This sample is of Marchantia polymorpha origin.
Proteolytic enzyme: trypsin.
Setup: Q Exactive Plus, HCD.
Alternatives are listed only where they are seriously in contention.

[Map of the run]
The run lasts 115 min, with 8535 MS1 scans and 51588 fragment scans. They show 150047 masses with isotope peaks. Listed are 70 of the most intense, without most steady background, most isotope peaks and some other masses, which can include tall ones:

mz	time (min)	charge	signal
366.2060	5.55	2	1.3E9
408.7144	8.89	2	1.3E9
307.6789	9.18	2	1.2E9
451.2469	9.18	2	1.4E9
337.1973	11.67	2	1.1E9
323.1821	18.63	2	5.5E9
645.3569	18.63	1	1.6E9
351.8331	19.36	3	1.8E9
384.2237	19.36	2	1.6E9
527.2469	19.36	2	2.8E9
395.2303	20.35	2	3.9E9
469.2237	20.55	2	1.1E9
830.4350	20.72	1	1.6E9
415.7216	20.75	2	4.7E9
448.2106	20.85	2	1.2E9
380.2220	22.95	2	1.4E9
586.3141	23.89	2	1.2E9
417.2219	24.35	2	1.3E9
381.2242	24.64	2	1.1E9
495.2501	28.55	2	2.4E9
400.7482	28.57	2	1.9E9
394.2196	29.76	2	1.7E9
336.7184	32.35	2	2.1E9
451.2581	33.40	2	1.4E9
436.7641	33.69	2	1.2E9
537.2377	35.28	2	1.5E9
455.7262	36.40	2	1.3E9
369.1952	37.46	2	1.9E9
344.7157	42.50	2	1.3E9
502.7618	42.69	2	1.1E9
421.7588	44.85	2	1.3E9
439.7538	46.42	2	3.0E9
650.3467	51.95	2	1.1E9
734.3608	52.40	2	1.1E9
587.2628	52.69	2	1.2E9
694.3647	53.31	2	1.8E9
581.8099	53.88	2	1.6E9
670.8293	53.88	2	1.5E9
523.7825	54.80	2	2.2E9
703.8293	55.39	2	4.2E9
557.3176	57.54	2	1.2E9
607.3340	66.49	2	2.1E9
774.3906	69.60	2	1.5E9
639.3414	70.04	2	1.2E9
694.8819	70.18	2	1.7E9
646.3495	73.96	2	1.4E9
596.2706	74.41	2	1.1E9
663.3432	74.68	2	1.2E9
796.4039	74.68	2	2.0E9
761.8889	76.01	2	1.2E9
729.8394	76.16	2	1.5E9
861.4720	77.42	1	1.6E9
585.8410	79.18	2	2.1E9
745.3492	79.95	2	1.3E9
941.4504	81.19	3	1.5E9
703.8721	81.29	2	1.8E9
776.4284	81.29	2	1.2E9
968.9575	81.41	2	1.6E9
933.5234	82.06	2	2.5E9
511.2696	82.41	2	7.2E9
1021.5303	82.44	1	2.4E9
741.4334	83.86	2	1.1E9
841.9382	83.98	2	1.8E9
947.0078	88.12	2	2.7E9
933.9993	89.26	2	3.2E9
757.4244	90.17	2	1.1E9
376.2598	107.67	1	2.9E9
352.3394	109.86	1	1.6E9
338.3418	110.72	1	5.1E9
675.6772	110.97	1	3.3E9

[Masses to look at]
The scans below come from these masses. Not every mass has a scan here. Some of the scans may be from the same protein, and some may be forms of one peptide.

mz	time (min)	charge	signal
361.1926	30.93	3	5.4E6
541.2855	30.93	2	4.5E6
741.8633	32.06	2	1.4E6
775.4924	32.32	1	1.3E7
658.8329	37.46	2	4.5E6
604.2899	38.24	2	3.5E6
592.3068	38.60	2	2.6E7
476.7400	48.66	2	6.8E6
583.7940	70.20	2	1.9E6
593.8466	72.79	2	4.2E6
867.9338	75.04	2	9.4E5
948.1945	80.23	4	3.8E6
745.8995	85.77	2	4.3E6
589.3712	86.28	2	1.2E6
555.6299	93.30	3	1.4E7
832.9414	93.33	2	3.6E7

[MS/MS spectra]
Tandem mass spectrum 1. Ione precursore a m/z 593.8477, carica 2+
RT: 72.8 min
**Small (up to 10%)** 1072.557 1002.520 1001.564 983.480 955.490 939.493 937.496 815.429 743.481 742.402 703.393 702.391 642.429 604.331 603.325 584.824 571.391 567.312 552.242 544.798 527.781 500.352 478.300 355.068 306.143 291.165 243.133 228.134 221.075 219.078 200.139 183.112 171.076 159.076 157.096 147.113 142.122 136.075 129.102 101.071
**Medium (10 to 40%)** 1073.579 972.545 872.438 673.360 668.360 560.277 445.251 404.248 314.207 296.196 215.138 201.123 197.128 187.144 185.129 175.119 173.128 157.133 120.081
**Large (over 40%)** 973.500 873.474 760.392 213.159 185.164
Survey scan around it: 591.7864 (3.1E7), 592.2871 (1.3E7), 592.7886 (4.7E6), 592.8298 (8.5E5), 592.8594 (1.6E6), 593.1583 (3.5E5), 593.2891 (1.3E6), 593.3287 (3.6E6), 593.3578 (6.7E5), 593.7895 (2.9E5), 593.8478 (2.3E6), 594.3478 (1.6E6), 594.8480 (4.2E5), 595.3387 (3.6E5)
Peaks accounted for: y1 at 175.119; y5 at 445.251; y6 at 560.277; y7 at 673.360; y8 at 760.392; y9 at 873.474; y10 at 972.545; b2 at 215.138; b3 at 314.207; b2-H2O at 197.128; b3-H2O at 296.196; a2 at 187.144
Assignment: ITVLSIDGGGVR - high
Another precursor seems to contribute: IVTGFTYLGSK (2+, m/z 593.33): y1 at 147.113; b2 at 213.159; y3 at 291.165; y4 at 404.248; y5 at 567.312; y6 at 668.360; y7 at 815.429; y9 at 973.500

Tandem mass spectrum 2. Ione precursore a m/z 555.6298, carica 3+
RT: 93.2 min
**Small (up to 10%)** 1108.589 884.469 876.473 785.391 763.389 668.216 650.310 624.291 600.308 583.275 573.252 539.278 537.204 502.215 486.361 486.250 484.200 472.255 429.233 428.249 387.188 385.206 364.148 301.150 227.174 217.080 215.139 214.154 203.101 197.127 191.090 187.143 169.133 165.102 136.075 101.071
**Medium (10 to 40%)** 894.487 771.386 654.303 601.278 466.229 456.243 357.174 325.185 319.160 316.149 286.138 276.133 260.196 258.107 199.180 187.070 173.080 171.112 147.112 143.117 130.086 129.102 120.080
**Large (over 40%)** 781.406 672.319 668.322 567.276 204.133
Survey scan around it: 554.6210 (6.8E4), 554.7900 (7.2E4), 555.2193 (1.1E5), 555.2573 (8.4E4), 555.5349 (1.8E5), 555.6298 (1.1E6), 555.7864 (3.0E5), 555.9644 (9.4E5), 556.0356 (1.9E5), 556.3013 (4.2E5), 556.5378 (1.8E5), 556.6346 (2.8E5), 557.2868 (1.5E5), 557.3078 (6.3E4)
Peaks accounted for: y1 at 147.112; y2 at 204.133; y3 at 319.160; y4 at 466.229; y5 at 567.276; y6 at 668.322; y7 at 781.406; y8 at 894.487; y10 at 1108.589; b2 at 171.112; b3 at 286.138; b4 at 357.174; b5 at 456.243; b7 at 672.319; b8 at 771.386; b9 at 884.469; y1-H2O at 129.102; y1-NH3 at 130.086; y3-H2O at 301.150; y6-H2O at 650.310; y7-H2O at 763.389; y8-H2O at 876.473; b6-H2O at 539.278; b7-H2O at 654.303; a2 at 143.117; a5 at 428.249; int AD at 187.070; int LT-CO at 187.143; int LT-H2O at 197.127; int LL-CO at 199.180; int TT at 203.101; int LT at 215.139; int TD at 217.080; int LL at 227.174; int ADA at 258.107; int VTD at 316.149; int TFD at 364.148; int DAVT at 387.188; int TDVL at 429.233; imm F at 120.080
Assignment: VADAVTDVLLTTFDGK - very high

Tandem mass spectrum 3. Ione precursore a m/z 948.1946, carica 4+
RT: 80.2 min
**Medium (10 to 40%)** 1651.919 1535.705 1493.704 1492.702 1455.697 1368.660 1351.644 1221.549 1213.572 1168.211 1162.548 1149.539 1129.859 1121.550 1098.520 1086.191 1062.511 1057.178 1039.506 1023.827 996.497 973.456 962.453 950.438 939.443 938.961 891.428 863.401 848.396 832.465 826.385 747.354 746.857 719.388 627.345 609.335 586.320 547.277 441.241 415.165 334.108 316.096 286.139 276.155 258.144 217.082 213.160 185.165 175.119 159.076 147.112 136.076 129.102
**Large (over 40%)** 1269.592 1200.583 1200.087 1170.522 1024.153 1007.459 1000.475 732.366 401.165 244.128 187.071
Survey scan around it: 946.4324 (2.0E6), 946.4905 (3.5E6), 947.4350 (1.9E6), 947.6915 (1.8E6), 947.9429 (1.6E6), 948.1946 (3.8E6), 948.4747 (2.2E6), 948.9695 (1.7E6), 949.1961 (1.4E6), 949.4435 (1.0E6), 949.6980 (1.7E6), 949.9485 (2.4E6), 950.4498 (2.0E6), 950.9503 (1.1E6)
Peaks accounted for: y1 at 147.112; y2 at 276.155; y6 at 719.388; y7 at 832.465; y10 at 1121.550; y12 at 1351.644; y19++ at 1039.506; y22++ at 1200.087; y29+++ at 1023.827; b2 at 187.071; b3 at 286.139; b4 at 401.165; y1-H2O at 129.102; y4-NH3++ at 244.128; y17-NH3++ at 938.961; a2 at 159.076; a3 at 258.144; int DMS-H2O at 316.096; int DMS at 334.108; y29+++ isotope at 1024.153; y22++ isotope at 1200.583
Assignment: DAVDMSVAGDAENLPSHSPIVNDTTESSDISKLDEK at M+3 - moderate; or DAVDMSVAGDAEN[+0.9840]LPSHSPIVNDTTESSDISKLDEK at M+2 - very low; or DAVDMSVAGDAENLPSHSPIVN[+0.9840]DTTESSDISKLDEK at M+2 - very low
Either deamidation, or the instrument picked a heavier isotope.

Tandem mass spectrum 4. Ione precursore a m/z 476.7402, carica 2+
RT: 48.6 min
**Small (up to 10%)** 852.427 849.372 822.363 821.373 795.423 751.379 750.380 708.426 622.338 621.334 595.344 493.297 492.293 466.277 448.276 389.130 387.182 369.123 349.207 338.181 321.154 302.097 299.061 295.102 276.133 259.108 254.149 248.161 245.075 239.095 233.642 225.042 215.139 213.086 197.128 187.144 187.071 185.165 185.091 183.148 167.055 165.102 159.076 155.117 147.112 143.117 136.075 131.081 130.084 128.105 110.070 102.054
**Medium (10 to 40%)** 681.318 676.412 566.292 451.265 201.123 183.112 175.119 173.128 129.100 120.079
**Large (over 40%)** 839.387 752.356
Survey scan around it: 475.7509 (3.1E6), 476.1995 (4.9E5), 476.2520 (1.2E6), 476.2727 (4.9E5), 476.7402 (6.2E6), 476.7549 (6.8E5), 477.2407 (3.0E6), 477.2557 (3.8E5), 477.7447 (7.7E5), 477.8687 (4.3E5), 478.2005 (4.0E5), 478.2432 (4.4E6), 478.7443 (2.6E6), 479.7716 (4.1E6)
Peaks accounted for: y1 at 175.119; y2 at 338.181; y3 at 451.265; y4 at 566.292; y5 at 681.318; y6 at 752.356; y7 at 839.387; b2 at 201.123; y2-NH3 at 321.154; y7-H2O at 821.373; y7-NH3 at 822.363; b2-H2O at 183.112; b3-H2O at 254.149; a2 at 173.128; int SA-CO at 131.081; int SA at 159.076; int AD at 187.071; int ADD at 302.097; int SADD at 389.130; imm Y at 136.075
Assignment: ISADDIYR - very high

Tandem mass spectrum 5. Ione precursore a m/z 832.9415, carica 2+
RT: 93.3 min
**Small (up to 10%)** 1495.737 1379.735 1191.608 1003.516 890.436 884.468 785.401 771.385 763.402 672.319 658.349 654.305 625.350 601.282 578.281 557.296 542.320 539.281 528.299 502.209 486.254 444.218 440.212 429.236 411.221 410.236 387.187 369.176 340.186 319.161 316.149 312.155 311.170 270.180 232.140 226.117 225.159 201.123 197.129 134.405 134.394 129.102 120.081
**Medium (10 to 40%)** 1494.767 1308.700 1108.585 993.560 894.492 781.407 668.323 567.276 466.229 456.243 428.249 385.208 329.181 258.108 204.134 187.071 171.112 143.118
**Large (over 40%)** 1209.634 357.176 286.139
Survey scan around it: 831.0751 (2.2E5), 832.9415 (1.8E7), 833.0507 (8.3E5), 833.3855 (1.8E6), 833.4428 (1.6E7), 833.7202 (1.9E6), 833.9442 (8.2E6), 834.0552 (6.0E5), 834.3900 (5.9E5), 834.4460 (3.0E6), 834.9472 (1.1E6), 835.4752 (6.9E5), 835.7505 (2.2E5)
Same neutral mass as scan 2, at another charge and at about the same time. The peaks in common include that scan's y2, y3, y4, y5, y6, y7, y8 and y10.
Peaks accounted for: y2 at 204.134; y3 at 319.161; y4 at 466.229; y5 at 567.276; y6 at 668.323; y7 at 781.407; y8 at 894.492; y9 at 993.560; y10 at 1108.585; y11 at 1209.634; y12 at 1308.700; y13 at 1379.735; y14 at 1494.767; b2 at 171.112; b3 at 286.139; b4 at 357.176; b5 at 456.243; b6 at 557.296; b7 at 672.319; b8 at 771.385; b9 at 884.468; y1-H2O at 129.102; y7-H2O at 763.402; b6-H2O at 539.281; b7-H2O at 654.305; a2 at 143.118; a4 at 329.181; a5 at 428.249; int AD at 187.071; int VT at 201.123; int ADA at 258.108; int VTD at 316.149; int DAVT at 387.187; int TDVL at 429.236; imm F at 120.081
Assignment: VADAVTDVLLTTFDGK - very high
Another precursor seems to contribute: GNEM[+15.9949]AEVLM[+15.9949]DFPQLTMTLPDGR (3+, m/z 833.05): y2 at 232.140; y4 at 444.218; y6 at 658.349; y8 at 890.436; y9 at 1003.516

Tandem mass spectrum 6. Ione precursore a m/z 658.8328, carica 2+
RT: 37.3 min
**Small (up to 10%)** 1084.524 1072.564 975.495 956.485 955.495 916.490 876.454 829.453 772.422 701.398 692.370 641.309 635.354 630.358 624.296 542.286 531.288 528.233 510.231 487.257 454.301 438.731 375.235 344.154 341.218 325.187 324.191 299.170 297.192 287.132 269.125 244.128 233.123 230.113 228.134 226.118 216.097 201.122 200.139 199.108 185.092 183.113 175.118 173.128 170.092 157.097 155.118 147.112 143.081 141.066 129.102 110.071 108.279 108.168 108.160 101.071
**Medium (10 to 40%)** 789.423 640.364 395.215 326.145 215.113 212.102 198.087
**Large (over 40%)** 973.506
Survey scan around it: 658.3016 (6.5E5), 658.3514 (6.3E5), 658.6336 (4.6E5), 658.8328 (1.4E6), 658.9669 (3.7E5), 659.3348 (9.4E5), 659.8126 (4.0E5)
Peaks accounted for: y1 at 175.118; y3 at 375.235; y5 at 635.354; y6 at 692.370; y7 at 789.423; y7++ at 395.215; y8 at 876.454; y8++ at 438.731; y9 at 973.506; y9++ at 487.257; b3 at 216.097; b4 at 344.154; y9-H2O at 955.495; y9-NH3 at 956.485; y10-H2O++ at 542.286; b3-H2O at 198.087; b4-H2O at 326.145; b6-H2O at 510.231; int PS-CO at 157.097; int TV-CO at 173.128; int TV-H2O at 183.113; int PS at 185.092; int TV at 201.122; int TQ-H2O at 212.102; int QP at 226.118; int TQ at 230.113; int GTQ-H2O at 269.125; int GTQ at 287.132; imm Q at 101.071
Assignment: GGTQPSPGPYTVR - very high

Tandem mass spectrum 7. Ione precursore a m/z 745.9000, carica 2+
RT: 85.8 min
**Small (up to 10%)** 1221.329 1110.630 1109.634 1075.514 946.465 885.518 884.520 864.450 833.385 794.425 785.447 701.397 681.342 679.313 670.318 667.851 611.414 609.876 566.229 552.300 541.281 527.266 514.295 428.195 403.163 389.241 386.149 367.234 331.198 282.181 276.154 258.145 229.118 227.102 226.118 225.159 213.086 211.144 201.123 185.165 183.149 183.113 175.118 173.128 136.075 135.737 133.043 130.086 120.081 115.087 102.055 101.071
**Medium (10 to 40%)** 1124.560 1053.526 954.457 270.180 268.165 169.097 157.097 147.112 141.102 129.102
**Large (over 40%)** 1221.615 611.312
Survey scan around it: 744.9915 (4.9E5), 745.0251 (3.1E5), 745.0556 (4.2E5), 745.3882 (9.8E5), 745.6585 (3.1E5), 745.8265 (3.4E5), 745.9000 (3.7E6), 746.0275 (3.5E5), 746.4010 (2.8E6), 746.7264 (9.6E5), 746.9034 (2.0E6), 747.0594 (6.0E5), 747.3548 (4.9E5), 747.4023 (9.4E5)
Peaks accounted for: y1 at 147.112; y2 at 276.154; y3 at 389.241; y4 at 552.300; y5 at 681.342; y6 at 794.425; y7 at 954.457; y8 at 1053.526; y8++ at 527.266; y9 at 1124.560; y10 at 1221.615; y10++ at 611.312; y11++ at 667.851; b2 at 157.097; b3 at 270.180; b4 at 367.234; y1-NH3 at 130.086; y2-H2O at 258.145; a2 at 129.102; int PA-CO at 141.102; int PA at 169.097; int IP-CO at 183.149; int IP at 211.144; int PAV at 268.165; int IPA at 282.181; int C[+57.0215]LE at 403.163; int PAVC[+57.0215] at 428.195; int PAVC[+57.0215]L at 541.281; int C[+57.0215]LEY at 566.229; int PAVC[+57.0215]LE at 670.318; imm E at 102.055; imm C(cam) at 133.043; imm Y at 136.075
Assignment: GVIPAVC[+57.0215]LEYLEK - very high

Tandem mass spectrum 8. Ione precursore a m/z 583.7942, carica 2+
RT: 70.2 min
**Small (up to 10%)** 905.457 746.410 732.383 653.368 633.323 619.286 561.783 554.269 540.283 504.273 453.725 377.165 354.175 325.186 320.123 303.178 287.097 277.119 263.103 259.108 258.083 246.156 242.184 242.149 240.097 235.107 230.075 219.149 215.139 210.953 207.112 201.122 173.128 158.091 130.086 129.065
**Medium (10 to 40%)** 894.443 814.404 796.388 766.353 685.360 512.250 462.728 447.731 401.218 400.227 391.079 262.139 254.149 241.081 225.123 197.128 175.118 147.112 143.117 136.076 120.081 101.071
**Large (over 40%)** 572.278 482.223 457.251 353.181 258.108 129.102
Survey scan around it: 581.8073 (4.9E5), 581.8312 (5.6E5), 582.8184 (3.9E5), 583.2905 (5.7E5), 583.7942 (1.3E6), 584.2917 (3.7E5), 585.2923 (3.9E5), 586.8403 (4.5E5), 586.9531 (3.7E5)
Peaks accounted for: y1 at 175.118; y2 at 246.156; y3 at 303.178; y4 at 400.227; y5 at 457.251; y6 at 572.278; y7 at 685.360; y8 at 814.404; b2 at 225.123; b3 at 353.181; b4 at 482.223; y1-NH3 at 158.091; y6-H2O at 554.269; y8-H2O at 796.388; y9-H2O++ at 462.728; b2-H2O at 207.112; a2 at 197.128; a3 at 325.186; int GA at 129.065; int QE-H2O at 240.097; int LQ at 242.149; int QE at 258.108; imm Q at 101.071
Assignment: [-17.0265]-QLQELDGPGAR - very high

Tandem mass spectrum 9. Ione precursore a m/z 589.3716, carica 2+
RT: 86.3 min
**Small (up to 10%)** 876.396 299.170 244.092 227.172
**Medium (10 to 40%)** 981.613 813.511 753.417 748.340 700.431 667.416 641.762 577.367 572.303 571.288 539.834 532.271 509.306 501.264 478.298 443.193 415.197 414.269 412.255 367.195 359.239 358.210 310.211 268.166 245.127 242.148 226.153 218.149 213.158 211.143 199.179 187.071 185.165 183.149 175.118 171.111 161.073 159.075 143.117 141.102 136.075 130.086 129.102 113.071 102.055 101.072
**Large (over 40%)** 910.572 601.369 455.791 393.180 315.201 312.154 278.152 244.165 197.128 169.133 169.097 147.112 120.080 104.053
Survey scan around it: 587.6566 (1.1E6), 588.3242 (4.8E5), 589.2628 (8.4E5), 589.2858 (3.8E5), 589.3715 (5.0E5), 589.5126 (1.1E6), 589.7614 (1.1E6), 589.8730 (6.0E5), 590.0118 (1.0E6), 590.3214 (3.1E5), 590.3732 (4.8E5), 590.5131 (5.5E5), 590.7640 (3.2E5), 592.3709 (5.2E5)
Peaks accounted for: y1 at 147.112; y2 at 244.165; y5 at 601.369; y6 at 700.431; y7 at 813.511; y8 at 910.572; y8++ at 455.791; y9 at 981.613; y10++ at 539.834; b2 at 197.128; b3 at 268.166; b5 at 478.298; b6 at 577.367; y1-H2O at 129.102; y1-NH3 at 130.086; y2-H2O at 226.153; a2 at 169.133; int PLV at 310.211; int PFI at 358.210; int PLVPFI at 667.416; imm F at 120.080
Assignment: VPAPLVPFIPK - very high

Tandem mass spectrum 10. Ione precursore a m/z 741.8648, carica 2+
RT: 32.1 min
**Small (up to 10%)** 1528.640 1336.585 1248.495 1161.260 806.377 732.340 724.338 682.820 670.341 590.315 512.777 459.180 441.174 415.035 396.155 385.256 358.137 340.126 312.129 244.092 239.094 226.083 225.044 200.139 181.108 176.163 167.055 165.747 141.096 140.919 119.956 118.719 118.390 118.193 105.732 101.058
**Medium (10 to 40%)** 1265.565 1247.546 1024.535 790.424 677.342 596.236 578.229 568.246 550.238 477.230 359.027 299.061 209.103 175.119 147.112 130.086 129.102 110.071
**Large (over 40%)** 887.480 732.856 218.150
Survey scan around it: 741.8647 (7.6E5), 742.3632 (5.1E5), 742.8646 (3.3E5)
Peaks accounted for: y1 at 147.112; y2 at 218.150; y5 at 477.230; y6 at 590.315; y7 at 677.342; y8 at 790.424; y9 at 887.480; y10 at 1024.535; y10++ at 512.777; b2 at 244.092; b3 at 358.137; b4 at 459.180; b5 at 596.236; b7 at 806.377; b12 at 1265.565; y1-H2O at 129.102; y1-NH3 at 130.086; y2-H2O at 200.139; b2-H2O at 226.083; b3-H2O at 340.126; b4-H2O at 441.174; b5-H2O at 578.229; b12-H2O at 1247.546; a5 at 568.246; precursor-H2O++ at 732.856; imm H at 110.071
Assignment: ENNTHPLSLGSDAK - very high

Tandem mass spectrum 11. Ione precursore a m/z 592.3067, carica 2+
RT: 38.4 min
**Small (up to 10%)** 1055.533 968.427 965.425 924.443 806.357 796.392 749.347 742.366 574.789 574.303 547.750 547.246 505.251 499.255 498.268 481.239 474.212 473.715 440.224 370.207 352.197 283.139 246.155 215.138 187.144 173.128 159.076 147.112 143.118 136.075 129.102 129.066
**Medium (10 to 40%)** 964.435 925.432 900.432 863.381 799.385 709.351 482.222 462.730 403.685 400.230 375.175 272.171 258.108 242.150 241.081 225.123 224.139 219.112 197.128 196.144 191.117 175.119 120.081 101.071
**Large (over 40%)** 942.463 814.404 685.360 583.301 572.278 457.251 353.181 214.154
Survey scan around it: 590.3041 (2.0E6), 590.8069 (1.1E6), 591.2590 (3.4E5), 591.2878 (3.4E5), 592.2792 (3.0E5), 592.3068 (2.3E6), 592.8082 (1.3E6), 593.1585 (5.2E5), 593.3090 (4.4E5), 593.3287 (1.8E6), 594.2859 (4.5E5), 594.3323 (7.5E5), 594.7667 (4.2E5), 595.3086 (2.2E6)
Compared with scan 8, this peptide measures about 17.02 Da heavier. Recurring here: scan 8's y1, y2, y4, y5, y6, y7 and y8. Moved by the same mass: scan 8's b2 to 242.150, b3 to 370.207, b4 to 499.255.
Peaks accounted for: y1 at 175.119; y2 at 246.155; y4 at 400.230; y5 at 457.251; y6 at 572.278; y7 at 685.360; y8 at 814.404; y9 at 942.463; b2 at 242.150; b3 at 370.207; b4 at 499.255; y5-NH3 at 440.224; y8-H2O at 796.392; y9-H2O at 924.443; y9-NH3 at 925.432; y9-H2O++ at 462.730; b2-H2O at 224.139; b2-NH3 at 225.123; b3-H2O at 352.197; b3-NH3 at 353.181; b4-H2O at 481.239; b4-NH3 at 482.222; b6-H2O at 709.351; a1 at 101.071; a2 at 214.154; precursor-H2O++ at 583.301; int GA at 129.066; int QE at 258.108; int GPGA at 283.139
Assignment: QLQELDGPGAR - very high

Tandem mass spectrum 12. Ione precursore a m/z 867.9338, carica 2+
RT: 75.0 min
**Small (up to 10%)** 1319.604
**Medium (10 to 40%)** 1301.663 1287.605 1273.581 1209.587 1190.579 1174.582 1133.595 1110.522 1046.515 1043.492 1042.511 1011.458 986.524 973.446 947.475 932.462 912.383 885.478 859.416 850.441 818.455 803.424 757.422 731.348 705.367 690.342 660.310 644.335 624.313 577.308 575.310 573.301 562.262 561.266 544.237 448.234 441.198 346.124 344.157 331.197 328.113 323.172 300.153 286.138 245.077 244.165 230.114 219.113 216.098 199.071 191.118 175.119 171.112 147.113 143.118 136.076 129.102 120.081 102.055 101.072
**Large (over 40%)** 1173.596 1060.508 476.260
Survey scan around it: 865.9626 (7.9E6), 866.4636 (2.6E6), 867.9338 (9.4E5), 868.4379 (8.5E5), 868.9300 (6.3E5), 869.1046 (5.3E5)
Peaks accounted for: y1 at 175.119; y5 at 575.310; y6 at 690.342; y7 at 803.424; y9 at 1060.508; y10 at 1173.596; y11 at 1301.663; b2 at 219.113; b5 at 562.262; b8 at 932.462; y9-H2O at 1042.511; y9-NH3 at 1043.492; a2 at 191.118; precursor-NH3++ at 859.416; int SQQ at 344.157; imm Q at 101.072; imm E at 102.055; imm F at 120.081
Assignment: FASQQIQEIDEASLR - very high

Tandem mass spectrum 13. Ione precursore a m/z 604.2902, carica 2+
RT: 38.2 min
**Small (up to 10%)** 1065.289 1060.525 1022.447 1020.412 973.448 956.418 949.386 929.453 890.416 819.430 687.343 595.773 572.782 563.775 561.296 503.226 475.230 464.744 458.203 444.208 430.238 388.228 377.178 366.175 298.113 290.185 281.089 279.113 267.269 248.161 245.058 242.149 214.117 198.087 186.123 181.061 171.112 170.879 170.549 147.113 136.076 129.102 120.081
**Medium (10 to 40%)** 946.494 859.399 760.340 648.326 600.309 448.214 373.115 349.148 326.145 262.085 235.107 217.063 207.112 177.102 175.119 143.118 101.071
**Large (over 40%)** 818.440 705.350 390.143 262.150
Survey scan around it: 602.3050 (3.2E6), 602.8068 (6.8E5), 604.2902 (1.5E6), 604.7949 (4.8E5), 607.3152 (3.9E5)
Peaks accounted for: y1 at 175.119; y2 at 262.150; y3 at 377.178; y4 at 448.214; y5 at 561.296; y6 at 648.326; y7 at 705.350; y8 at 818.440; y9 at 946.494; b2 at 262.085; b3 at 390.143; b4 at 503.226; y7-H2O at 687.343; y9-H2O++ at 464.744; b2-CH4SO at 198.087; b2-NH3 at 245.058; b3-CH4SO at 326.145; b3-NH3 at 373.115; a4 at 475.230; precursor-NH3++ at 595.773; int IG-CO at 143.118; int IG at 171.112; int QI at 242.149; imm Q at 101.071
Assignment: M[+15.9949]NQIGSLADSR - very high

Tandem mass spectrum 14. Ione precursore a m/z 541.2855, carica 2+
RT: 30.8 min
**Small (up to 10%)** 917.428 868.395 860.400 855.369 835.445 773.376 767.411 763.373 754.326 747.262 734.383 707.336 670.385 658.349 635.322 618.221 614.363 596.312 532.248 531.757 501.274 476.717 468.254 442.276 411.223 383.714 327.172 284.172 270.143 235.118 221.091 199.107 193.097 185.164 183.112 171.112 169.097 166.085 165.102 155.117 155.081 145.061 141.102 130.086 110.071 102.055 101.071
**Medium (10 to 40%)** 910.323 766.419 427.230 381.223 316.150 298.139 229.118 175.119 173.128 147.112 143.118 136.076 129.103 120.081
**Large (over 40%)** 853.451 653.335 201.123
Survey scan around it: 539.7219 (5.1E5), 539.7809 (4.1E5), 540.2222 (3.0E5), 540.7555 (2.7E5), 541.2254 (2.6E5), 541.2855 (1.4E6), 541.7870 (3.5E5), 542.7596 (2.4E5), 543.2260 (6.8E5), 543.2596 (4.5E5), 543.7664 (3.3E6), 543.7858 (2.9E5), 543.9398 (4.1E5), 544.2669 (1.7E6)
Peaks accounted for: y1 at 147.112; y2 at 284.172; y3 at 381.223; y4 at 468.254; y5 at 596.312; y6 at 653.335; y6++ at 327.172; y7 at 766.419; y7++ at 383.714; y8 at 853.451; y8++ at 427.230; b2 at 229.118; b3 at 316.150; y1-H2O at 129.103; y1-NH3 at 130.086; y6-H2O at 635.322; y8-H2O at 835.445; b3-H2O at 298.139; b4-H2O at 411.223; a2 at 201.123; int LG-CO at 143.118; int LG at 171.112; int PH at 235.118; imm Q at 101.071; imm H at 110.071
Assignment: DLSLGQSPHK - very high

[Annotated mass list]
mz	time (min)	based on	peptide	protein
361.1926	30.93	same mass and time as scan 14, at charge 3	DLSLGQSPHK	Patatin (A0A176WD98)
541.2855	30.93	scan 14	DLSLGQSPHK	Patatin (A0A176WD98)
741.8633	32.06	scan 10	ENNTHPLSLGSDAK	Serine/threonine-protein phosphatase 4 regulatory subunit 3-like central domain-containing protein (A0AAF6BXT1)
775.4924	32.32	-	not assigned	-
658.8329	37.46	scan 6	GGTQPSPGPYTVR	Serine/threonine-protein phosphatase 4 regulatory subunit 3-like central domain-containing protein (A0AAF6BXT1)
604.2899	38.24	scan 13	M[+15.9949]NQIGSLADSR	Serine/threonine-protein phosphatase 4 regulatory subunit 3-like central domain-containing protein (A0AAF6BXT1)
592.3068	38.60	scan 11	QLQELDGPGAR	Patatin (A0A176WD98)
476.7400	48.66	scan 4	ISADDIYR	Serine/threonine-protein phosphatase 4 regulatory subunit 3-like central domain-containing protein (A0AAF6BXT1)
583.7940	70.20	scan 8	[-17.0265]-QLQELDGPGAR	Patatin (A0A176WD98)
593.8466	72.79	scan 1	ITVLSIDGGGVR	Patatin (A0A176WD98)
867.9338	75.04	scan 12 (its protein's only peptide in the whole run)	FASQQIQEIDEASLR	RRM domain-containing protein (A0A176VMV3) (rests on one peptide)
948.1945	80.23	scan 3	DAVDMSVAGDAENLPSHSPIVNDTTESSDISKLDEK at M+3 (uncertain)	Serine/threonine-protein phosphatase 4 regulatory subunit 3-like central domain-containing protein (A0AAF6BXT1)
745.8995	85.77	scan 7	GVIPAVC[+57.0215]LEYLEK	Patatin (A0A176WD98)
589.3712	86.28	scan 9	VPAPLVPFIPK	Serine/threonine-protein phosphatase 4 regulatory subunit 3-like central domain-containing protein (A0AAF6BXT1)
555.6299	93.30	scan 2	VADAVTDVLLTTFDGK	Patatin (A0A176WD98)
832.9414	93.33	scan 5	VADAVTDVLLTTFDGK	Patatin (A0A176WD98)

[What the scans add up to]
- Scans 1, 2, 5, 7, 8, 11 and 14: 5 peptides of Patatin (AXG93_3943s1250, A0A176WD98). These scans cover residues 22-57, 146-161 and 239-248 of its 400 residues.
- Scans 3, 4, 6, 9, 10 and 13: 6 peptides of Serine/threonine-protein phosphatase 4 regulatory subunit 3-like central domain-containing protein (Mp_7g09510, A0AAF6BXT1). These scans cover residues 67-74, 506-516, 693-703, 844-879, 963-976 and 987-999 of its 999 residues.